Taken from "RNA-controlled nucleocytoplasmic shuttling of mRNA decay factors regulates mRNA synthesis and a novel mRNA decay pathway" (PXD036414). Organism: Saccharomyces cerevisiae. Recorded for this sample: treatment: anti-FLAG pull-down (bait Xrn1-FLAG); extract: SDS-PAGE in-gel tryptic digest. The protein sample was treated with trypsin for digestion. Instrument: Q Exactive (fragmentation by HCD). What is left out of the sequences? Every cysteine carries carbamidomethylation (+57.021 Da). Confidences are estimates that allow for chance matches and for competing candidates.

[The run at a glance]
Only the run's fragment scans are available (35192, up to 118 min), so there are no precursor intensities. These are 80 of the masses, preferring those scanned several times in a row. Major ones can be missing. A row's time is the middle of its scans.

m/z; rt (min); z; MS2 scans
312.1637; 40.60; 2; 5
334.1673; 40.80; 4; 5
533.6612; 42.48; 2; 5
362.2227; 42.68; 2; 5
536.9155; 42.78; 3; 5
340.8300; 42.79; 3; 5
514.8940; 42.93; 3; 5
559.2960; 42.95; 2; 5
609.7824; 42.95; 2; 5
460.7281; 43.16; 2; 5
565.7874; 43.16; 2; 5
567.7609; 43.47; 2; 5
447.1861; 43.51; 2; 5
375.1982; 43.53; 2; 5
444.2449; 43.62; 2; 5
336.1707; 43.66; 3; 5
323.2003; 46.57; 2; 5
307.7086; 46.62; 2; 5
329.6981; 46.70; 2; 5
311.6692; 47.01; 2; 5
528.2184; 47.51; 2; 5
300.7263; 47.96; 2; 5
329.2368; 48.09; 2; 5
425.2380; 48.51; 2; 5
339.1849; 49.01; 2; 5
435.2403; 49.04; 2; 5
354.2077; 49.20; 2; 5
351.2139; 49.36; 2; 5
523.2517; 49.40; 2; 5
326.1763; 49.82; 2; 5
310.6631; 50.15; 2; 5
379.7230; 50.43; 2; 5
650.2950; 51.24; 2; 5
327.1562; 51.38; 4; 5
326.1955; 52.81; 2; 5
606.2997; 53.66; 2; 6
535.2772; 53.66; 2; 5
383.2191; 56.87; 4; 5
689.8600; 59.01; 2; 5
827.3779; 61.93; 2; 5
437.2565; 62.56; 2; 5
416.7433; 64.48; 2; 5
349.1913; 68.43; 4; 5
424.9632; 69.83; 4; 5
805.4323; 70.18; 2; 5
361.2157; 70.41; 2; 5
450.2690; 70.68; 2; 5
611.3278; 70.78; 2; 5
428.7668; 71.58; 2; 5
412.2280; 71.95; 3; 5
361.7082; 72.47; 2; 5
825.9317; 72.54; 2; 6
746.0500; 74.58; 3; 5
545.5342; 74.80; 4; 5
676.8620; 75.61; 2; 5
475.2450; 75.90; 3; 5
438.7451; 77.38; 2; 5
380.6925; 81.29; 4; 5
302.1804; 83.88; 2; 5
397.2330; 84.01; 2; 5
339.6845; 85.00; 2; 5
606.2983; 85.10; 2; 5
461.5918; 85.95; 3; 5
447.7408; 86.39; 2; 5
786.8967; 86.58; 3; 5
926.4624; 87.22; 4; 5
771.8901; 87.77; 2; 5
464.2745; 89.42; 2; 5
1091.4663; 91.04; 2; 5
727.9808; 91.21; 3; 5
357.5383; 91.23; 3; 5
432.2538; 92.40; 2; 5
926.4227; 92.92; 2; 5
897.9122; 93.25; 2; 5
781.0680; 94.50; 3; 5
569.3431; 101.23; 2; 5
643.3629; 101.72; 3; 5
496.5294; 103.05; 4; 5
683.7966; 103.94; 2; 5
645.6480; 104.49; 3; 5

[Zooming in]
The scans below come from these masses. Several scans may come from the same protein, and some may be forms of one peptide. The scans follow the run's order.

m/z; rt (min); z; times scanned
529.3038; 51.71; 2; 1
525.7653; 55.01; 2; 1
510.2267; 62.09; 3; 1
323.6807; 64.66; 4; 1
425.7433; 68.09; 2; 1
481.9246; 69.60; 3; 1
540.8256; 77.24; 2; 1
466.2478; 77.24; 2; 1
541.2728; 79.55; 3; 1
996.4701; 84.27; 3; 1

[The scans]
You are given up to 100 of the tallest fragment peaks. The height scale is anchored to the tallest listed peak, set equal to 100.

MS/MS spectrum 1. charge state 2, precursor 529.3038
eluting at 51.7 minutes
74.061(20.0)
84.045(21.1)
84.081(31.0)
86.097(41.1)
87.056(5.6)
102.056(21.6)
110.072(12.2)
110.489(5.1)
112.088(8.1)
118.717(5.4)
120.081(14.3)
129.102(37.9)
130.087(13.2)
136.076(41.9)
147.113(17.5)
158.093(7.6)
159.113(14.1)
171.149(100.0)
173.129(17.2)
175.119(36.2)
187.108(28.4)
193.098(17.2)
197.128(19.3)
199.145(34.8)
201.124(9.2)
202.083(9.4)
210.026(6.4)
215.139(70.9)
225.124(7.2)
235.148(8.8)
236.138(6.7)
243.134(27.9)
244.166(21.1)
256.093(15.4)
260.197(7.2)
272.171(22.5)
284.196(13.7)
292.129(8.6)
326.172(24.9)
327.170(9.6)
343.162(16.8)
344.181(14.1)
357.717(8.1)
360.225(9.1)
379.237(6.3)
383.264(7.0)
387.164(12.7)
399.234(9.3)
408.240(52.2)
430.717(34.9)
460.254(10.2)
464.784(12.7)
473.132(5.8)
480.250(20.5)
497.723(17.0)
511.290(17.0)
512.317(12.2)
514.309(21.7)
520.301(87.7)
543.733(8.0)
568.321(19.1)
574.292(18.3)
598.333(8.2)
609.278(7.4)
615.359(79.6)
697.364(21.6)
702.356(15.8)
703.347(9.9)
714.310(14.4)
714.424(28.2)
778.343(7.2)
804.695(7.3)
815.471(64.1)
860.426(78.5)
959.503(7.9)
ID: ELTVTNKPR
Probability correct: 99%
From: DNA topoisomerase 2 (TOP2, P06786)
Explained peaks: imm T = 74.061; imm E-H2O = 84.045; imm K-NH3 = 84.081; imm L/I = 86.097; imm N = 87.056; a1 = 102.056; imm R-NH3 = 112.088; y1-NH3 = 158.093; internal-TV-CO = 173.129; y1 = 175.119; internal-TV = 201.124; a2 = 215.139; b2-H2O = 225.124; b2 = 243.134; y2 = 272.171; b3-H2O = 326.172; b3 = 344.181; y6 2+ = 357.717; y7-H2O 2+ = 399.234; y7 2+ = 408.240; y8 2+ = 464.784; y4 = 514.309; precursor-H2O 2+ = 520.301; y5-NH3 = 598.333; y5 = 615.359; y6 = 714.424; y7 = 815.471
Looks chimeric with: VVYEAHNVK (2+, m/z 529.79): y1 = 147.113; b2 = 199.145; y3 = 360.225; y5 = 568.321; y6 = 697.364; y7 = 860.426

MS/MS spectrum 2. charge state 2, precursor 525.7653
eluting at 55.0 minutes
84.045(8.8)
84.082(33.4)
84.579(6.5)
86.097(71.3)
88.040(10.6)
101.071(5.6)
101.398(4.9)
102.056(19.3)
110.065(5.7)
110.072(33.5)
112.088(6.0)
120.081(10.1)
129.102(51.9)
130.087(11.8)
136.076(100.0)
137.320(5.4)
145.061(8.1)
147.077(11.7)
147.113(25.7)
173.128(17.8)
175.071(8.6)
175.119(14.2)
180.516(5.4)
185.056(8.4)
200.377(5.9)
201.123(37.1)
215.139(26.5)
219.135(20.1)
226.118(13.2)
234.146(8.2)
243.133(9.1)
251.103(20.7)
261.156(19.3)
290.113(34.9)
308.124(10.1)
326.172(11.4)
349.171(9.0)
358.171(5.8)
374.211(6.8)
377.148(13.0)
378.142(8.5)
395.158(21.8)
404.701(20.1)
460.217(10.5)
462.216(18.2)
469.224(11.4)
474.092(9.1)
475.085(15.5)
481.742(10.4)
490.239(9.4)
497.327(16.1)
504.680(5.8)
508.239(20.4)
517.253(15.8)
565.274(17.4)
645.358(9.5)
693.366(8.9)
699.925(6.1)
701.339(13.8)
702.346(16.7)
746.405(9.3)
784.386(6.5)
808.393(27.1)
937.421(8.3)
ID: LEDKNFER
Probability correct: 95%
From: DNA topoisomerase 2 (TOP2, P06786)
Explained peaks: imm E-H2O = 84.045; imm K-NH3 = 84.082; imm L/I = 86.097; imm D = 88.040; imm E = 102.056; imm R-NH3 = 112.088; imm F = 120.081; y1 = 175.119; a2 = 215.139; b2 = 243.133; internal-DKN = 358.171; y6 2+ = 404.701; y7-H2O 2+ = 460.217; y7 2+ = 469.224; precursor-NH3 2+ = 517.253; y4 = 565.274; y5 = 693.366; y6 = 808.393

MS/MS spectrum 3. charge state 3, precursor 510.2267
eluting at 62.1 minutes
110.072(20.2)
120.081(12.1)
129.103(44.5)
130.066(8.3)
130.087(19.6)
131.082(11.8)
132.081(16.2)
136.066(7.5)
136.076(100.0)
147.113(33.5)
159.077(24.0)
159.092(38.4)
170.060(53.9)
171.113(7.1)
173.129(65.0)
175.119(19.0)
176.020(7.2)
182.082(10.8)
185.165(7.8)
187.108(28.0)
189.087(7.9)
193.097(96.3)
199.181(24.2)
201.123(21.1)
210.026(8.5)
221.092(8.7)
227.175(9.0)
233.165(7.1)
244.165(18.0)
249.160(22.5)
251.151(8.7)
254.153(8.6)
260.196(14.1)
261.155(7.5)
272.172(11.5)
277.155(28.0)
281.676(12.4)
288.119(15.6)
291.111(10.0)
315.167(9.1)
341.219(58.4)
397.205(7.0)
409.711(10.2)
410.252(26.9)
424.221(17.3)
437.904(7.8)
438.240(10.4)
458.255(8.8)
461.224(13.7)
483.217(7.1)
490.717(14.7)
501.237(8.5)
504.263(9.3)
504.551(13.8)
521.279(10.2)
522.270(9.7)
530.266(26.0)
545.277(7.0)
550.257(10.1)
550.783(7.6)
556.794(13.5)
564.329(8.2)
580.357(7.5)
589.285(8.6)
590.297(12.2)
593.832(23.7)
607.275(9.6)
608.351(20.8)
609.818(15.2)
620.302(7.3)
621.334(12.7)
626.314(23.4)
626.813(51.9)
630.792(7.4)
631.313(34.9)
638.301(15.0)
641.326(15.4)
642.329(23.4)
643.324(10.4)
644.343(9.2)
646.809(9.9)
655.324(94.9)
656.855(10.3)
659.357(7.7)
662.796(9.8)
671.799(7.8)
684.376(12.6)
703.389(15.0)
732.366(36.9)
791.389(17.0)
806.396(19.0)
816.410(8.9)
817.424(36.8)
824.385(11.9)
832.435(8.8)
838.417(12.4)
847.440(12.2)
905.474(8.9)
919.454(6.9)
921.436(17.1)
ID: WENNM(+15.99)SICHPPK
Probability correct: 90%
From: DNA topoisomerase 2 (TOP2, P06786)
Explained peaks: imm H = 110.072; y1-H2O = 129.103; y1-NH3 = 130.087; y1 = 147.113; imm W = 159.092; y3 2+ = 171.113; y2 = 244.165; y3 = 341.219; precursor-NH3 3+ = 504.551; y9 2+ = 550.257; y10 2+ = 607.275; y5 = 638.301; y11-H2O 2+ = 662.796; y11 2+ = 671.799; y7 = 838.417

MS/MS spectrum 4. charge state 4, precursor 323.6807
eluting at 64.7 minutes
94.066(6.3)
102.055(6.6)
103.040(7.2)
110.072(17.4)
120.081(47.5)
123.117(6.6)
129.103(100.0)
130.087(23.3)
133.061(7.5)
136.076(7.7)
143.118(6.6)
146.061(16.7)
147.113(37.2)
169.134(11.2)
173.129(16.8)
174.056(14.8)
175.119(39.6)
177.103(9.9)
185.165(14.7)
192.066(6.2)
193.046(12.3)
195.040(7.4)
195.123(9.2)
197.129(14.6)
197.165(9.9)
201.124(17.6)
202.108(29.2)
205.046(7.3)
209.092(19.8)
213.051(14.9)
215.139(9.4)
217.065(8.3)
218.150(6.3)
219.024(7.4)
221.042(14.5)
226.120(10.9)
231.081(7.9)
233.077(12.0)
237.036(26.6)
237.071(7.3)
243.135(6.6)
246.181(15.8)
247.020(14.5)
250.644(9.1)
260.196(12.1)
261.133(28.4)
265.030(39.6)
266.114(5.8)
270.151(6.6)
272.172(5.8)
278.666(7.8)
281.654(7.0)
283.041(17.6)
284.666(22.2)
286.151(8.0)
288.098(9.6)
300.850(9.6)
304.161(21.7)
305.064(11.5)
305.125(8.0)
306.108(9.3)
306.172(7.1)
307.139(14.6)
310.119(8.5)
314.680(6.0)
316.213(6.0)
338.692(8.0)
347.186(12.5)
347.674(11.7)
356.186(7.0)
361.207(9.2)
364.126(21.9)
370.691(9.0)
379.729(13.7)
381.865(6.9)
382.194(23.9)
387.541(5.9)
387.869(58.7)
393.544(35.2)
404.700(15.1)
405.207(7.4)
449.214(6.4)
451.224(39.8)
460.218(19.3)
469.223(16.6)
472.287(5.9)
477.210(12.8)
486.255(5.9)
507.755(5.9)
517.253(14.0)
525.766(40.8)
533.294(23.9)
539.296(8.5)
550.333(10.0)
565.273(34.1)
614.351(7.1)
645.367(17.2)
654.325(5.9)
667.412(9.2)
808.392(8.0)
Compared with scan 2, the neutral mass is about 241.18 Da heavier. The peaks in common include scan 2's y1, y4, y6, y6 2+ and y7 2+.
ID: IKLEDKNFER
Probability correct: 99%
From: DNA topoisomerase 2 (TOP2, P06786)
Explained peaks: imm E = 102.055; imm F = 120.081; b3-H2O 2+ = 169.134; y1 = 175.119; y3 2+ = 226.120; y2-H2O = 286.151; y2 = 304.161; y5 2+ = 347.186; y9 3+ = 393.544; y6 2+ = 404.700; y3 = 451.224; y7-H2O 2+ = 460.218; y7 2+ = 469.223; internal-KLED = 486.255; y8-NH3 2+ = 517.253; y8 2+ = 525.766; y4 = 565.273; y6 = 808.392

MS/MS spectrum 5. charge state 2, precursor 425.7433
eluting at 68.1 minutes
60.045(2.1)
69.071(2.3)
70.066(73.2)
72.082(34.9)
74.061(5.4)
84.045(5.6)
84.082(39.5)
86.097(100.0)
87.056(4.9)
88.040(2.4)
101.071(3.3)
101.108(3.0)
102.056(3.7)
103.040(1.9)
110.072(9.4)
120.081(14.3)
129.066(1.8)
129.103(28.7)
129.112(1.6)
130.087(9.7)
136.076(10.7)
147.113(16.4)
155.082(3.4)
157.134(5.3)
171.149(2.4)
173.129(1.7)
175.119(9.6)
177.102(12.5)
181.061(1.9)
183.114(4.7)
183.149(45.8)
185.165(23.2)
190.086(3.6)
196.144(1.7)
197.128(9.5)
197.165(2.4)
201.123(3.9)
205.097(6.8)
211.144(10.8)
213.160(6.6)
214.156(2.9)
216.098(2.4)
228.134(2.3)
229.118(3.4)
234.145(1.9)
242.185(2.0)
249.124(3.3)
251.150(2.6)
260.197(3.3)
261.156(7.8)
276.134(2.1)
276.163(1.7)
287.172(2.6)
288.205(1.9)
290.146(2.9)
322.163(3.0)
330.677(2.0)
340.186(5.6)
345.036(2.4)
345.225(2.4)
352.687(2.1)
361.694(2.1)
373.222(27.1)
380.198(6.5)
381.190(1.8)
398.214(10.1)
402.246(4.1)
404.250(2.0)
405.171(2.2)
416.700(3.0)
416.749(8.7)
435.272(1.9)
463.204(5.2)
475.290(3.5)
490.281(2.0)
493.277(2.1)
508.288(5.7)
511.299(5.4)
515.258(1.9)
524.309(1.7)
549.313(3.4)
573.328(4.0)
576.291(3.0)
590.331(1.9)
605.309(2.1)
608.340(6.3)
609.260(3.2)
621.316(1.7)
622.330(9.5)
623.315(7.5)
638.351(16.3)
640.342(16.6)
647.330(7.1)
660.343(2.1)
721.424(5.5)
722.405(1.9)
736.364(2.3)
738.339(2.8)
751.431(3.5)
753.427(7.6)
ID: PIEIHNK
Probability correct: 99%
From: DNA topoisomerase 2 (TOP2, P06786)
Explained peaks: imm P = 70.066; imm E-H2O = 84.045; imm K-NH3 = 84.082; imm L/I = 86.097; imm N = 87.056; imm K = 101.108; imm E = 102.056; imm H = 110.072; y1-H2O = 129.103; y1-NH3 = 130.087; y1 = 147.113; a2 = 183.149; b2 = 211.144; internal-IH = 251.150; y2 = 261.156; b3 = 340.186; b6 2+ = 352.687; y3-NH3 = 381.190; y3 = 398.214; internal-IEIH = 493.277; y4 = 511.299; b5 = 590.331; y5-H2O = 622.330; y5-NH3 = 623.315; y5 = 640.342; y6 = 753.427

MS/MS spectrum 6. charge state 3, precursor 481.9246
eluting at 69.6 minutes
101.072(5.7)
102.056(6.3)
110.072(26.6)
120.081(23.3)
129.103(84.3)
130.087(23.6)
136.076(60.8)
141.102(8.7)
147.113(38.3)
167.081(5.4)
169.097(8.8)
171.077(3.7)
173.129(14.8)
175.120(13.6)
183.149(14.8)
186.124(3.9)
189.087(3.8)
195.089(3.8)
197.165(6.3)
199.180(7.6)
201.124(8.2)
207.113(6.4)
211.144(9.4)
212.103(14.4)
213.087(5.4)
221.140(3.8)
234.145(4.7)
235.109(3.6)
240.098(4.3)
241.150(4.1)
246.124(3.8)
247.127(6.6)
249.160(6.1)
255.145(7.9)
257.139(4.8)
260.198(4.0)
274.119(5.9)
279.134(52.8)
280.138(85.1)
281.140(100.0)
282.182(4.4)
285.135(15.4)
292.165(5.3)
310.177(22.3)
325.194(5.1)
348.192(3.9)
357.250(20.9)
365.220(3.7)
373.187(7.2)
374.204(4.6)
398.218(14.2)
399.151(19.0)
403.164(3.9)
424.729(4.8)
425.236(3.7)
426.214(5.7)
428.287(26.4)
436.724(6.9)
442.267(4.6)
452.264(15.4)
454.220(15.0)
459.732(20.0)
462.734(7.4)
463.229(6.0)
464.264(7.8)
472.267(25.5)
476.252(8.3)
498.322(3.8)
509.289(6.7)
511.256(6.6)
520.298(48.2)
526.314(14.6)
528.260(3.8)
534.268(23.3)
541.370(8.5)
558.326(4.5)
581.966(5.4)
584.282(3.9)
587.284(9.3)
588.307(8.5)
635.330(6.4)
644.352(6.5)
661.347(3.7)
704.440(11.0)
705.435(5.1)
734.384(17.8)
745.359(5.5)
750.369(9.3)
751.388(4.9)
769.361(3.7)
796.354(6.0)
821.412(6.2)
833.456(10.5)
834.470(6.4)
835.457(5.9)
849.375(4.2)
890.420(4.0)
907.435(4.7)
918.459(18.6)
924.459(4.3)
ID: KIFHPADDPLYK
Probability correct: 99%
From: DNA topoisomerase 2 (TOP2, P06786)
Explained peaks: imm H = 110.072; imm F = 120.081; y1-H2O = 129.103; y1-NH3 = 130.087; imm Y = 136.076; y1 = 147.113; b3-H2O 2+ = 186.124; b4-NH3 2+ = 255.145; y2-H2O = 292.165; y2 = 310.177; internal-IFH = 398.218; internal-PADD = 399.151; b8-NH3 2+ = 454.220; y8 2+ = 459.732; b8 2+ = 462.734; precursor-NH3 3+ = 476.252; a4 = 498.322; b4-NH3 = 509.289; b9 2+ = 511.256; b4 = 526.314; y9 2+ = 528.260; y6 = 750.369; y7 = 821.412; b8-NH3 = 907.435; y8 = 918.459; b8 = 924.459
Looks chimeric with: QEYIAPIK (2+, m/z 481.27): y2 = 260.198; y3 = 357.250; y4 = 428.287; y5 = 541.370; y6 = 704.440

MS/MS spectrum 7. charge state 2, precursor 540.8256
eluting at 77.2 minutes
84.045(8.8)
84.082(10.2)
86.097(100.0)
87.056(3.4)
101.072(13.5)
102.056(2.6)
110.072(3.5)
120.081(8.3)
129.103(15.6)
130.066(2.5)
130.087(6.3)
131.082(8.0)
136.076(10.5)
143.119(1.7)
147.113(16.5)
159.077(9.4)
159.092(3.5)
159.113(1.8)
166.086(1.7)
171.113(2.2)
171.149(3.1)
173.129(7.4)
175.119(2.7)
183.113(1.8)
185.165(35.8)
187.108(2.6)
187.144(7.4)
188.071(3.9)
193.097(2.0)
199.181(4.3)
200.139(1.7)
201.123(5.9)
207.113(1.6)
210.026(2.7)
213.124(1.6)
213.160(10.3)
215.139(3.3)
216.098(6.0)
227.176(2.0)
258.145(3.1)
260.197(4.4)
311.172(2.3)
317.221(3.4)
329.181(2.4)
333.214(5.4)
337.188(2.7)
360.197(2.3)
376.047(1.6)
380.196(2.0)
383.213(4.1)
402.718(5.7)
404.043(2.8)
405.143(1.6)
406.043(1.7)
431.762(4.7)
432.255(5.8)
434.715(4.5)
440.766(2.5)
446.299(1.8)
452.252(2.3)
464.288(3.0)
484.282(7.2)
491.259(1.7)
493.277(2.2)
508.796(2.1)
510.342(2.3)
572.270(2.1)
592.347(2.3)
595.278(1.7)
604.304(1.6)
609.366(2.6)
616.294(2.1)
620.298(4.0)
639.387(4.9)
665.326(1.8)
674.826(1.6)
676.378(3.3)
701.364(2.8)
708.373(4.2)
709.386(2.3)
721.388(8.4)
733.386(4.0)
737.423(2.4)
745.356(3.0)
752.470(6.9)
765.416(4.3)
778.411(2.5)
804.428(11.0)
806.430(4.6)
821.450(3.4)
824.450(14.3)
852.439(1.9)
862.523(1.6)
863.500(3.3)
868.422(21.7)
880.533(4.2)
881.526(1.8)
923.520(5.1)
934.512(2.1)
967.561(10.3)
ID: ISQLEHILK
Probability correct: 99%
From: DNA topoisomerase 2 (TOP2, P06786)
Explained peaks: imm E-H2O = 84.045; imm K-NH3 = 84.082; imm L/I = 86.097; imm Q = 101.072; imm E = 102.056; imm H = 110.072; y1-H2O = 129.103; y1-NH3 = 130.087; y1 = 147.113; a2 = 173.129; b2-H2O = 183.113; b2 = 201.123; y2 = 260.197; b3-H2O = 311.172; b3 = 329.181; internal-LEH = 380.196; b7-NH3 2+ = 402.718; y7-H2O 2+ = 431.762; y7-NH3 2+ = 432.255; y7 2+ = 440.766; y8 2+ = 484.282; internal-LEHI = 493.277; y4 = 510.342; y5 = 639.387; b6 = 708.373; y6 = 752.470; b7-NH3 = 804.428; b7 = 821.450; y7-H2O = 862.523; y7-NH3 = 863.500; y7 = 880.533; y8 = 967.561
Looks chimeric with: LVM(+15.99)EQFGIK (2+, m/z 540.79): b2 = 213.160; y3 = 317.221; b3 = 360.197; y4 = 464.288; y5 = 592.347; y6 = 721.388; y7 = 868.422

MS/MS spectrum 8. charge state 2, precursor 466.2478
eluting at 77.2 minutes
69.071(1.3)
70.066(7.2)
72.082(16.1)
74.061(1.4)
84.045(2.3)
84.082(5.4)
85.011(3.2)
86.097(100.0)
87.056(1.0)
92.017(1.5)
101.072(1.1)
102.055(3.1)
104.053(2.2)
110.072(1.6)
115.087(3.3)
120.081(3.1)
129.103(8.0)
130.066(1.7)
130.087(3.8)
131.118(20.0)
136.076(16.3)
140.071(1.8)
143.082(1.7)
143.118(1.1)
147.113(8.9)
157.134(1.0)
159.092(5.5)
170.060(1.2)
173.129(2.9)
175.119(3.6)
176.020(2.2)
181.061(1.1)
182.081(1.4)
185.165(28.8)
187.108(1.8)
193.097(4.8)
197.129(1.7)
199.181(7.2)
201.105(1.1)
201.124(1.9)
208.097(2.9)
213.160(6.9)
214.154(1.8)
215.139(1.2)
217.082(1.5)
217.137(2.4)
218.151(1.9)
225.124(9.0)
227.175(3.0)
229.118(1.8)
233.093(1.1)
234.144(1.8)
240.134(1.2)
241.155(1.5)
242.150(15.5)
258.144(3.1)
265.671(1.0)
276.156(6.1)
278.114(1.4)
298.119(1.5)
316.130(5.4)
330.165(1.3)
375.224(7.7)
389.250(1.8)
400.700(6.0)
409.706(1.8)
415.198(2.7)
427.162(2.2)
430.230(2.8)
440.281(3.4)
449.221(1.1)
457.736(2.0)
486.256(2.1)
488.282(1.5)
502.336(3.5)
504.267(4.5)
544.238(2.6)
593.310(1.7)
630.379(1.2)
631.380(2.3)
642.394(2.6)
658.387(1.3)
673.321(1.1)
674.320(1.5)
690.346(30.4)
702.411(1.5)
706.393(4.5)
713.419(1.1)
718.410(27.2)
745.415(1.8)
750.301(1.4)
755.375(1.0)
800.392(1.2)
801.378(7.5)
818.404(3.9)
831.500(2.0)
ID: LQWEVEK
Probability correct: 99%
From: DNA topoisomerase 2 (TOP2, P06786)
Explained peaks: imm V = 72.082; imm E-H2O = 84.045; imm K-NH3 = 84.082; imm L/I = 86.097; imm Q = 101.072; imm E = 102.055; y1-H2O = 129.103; y1-NH3 = 130.087; y1 = 147.113; imm W = 159.092; internal-EV-CO = 201.124; a2 = 214.154; b2-NH3 = 225.124; internal-EV = 229.118; b2 = 242.150; y2-H2O = 258.144; y2 = 276.156; internal-WE-H2O = 298.119; internal-WE = 316.130; y3 = 375.224; y6-H2O 2+ = 400.700; y6 2+ = 409.706; internal-WEV = 415.198; precursor-NH3 2+ = 457.736; y4-H2O = 486.256; y4 = 504.267; internal-WEVE = 544.238; y5-NH3 = 673.321; y5 = 690.346; y6-H2O = 800.392; y6-NH3 = 801.378; y6 = 818.404

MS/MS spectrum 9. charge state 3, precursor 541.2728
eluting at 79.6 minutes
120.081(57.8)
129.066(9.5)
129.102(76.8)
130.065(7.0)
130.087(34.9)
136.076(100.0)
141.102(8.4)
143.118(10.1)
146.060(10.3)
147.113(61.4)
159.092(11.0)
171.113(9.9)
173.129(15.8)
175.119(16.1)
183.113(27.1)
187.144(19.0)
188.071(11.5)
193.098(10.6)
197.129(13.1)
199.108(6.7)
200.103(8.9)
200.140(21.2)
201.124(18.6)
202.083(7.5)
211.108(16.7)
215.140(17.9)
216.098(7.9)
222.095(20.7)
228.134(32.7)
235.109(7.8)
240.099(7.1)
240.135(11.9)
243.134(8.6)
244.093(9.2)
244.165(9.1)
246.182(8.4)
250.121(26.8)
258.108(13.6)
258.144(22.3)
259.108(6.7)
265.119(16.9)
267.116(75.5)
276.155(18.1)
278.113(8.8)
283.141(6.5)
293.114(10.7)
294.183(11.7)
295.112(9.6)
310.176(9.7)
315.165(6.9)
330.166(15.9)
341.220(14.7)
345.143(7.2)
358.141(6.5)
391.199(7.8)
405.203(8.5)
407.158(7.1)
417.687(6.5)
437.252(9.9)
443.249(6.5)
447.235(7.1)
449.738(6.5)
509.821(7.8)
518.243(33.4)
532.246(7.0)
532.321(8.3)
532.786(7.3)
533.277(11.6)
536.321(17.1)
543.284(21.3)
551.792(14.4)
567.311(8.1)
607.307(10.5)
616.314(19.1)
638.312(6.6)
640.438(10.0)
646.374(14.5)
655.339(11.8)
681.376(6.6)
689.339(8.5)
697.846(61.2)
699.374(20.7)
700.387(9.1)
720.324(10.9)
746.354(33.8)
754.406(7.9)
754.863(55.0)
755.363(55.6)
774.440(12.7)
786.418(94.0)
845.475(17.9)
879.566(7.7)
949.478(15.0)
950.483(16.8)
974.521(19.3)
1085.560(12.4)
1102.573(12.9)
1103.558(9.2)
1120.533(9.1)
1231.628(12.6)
ID: INYEQEAQKLEEK
Probability correct: 99%
From: Chromatin structure-remodeling complex protein RSC8 (RSC8, P43609)
Explained peaks: y1-H2O = 129.102; y1-NH3 = 130.087; imm Y = 136.076; y1 = 147.113; a2 = 200.140; b2-NH3 = 211.108; b2 = 228.134; y2-H2O = 258.144; y2 = 276.155; b3 = 391.199; y3 = 405.203; internal-NYE = 407.158; y9-NH3 2+ = 543.284; y9 2+ = 551.792; y10-H2O 2+ = 607.307; y10 2+ = 616.314; y5 = 646.374; y11-NH3 2+ = 689.339; y11 2+ = 697.846; y12-NH3 2+ = 746.354; y12 2+ = 754.863; y12 2+ isotope = 755.363; y6 = 774.440; y7 = 845.475; y8 = 974.521; y9-NH3 = 1085.560; y9 = 1102.573; y10 = 1231.628

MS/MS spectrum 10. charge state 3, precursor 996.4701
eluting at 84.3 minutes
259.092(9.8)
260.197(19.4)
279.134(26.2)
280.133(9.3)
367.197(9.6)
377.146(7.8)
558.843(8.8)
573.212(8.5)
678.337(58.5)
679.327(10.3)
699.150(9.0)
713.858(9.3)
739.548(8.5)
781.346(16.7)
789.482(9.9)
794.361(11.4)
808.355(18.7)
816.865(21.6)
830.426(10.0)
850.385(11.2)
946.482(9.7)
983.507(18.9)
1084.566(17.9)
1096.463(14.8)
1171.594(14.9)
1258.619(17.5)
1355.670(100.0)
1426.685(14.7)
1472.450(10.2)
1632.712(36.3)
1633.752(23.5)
ID: TPSVSETKTEEEENAPSSTSSSSIFDIK
Probability correct: 90%
From: DNA topoisomerase 2 (TOP2, P06786)
Explained peaks: internal-EE = 259.092; y2 = 260.197; b4-H2O = 367.197; y13 2+ = 678.337; y14 2+ = 713.858; b14 2+ = 781.346; b15-NH3 2+ = 808.355; b15 2+ = 816.865; b8 = 830.426; y9 = 983.507; y11 = 1171.594; y12 = 1258.619; y13 = 1355.670; b15 = 1632.712

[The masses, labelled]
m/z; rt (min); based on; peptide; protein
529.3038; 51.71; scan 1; ELTVTNKPR; TOP2
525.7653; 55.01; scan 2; LEDKNFER; TOP2
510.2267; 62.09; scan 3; WENNM(+15.99)SICHPPK; TOP2
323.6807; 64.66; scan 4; IKLEDKNFER; TOP2
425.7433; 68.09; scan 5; PIEIHNK; TOP2
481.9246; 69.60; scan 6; KIFHPADDPLYK; TOP2
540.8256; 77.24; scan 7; ISQLEHILK; TOP2
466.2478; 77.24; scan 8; LQWEVEK; TOP2
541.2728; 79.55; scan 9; INYEQEAQKLEEK; RSC8
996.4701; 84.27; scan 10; TPSVSETKTEEEENAPSSTSSSSIFDIK; TOP2

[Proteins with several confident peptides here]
- Scans 1, 2, 3, 4, 5, 6, 7, 8 and 10: 9 peptides of DNA topoisomerase 2 (TOP2, P06786). These scans cover residues 15-23, 105-111, 173-184, 793-804, 1016-1022, 1037-1045, 1219-1228 and 1250-1277 of its 1428 residues.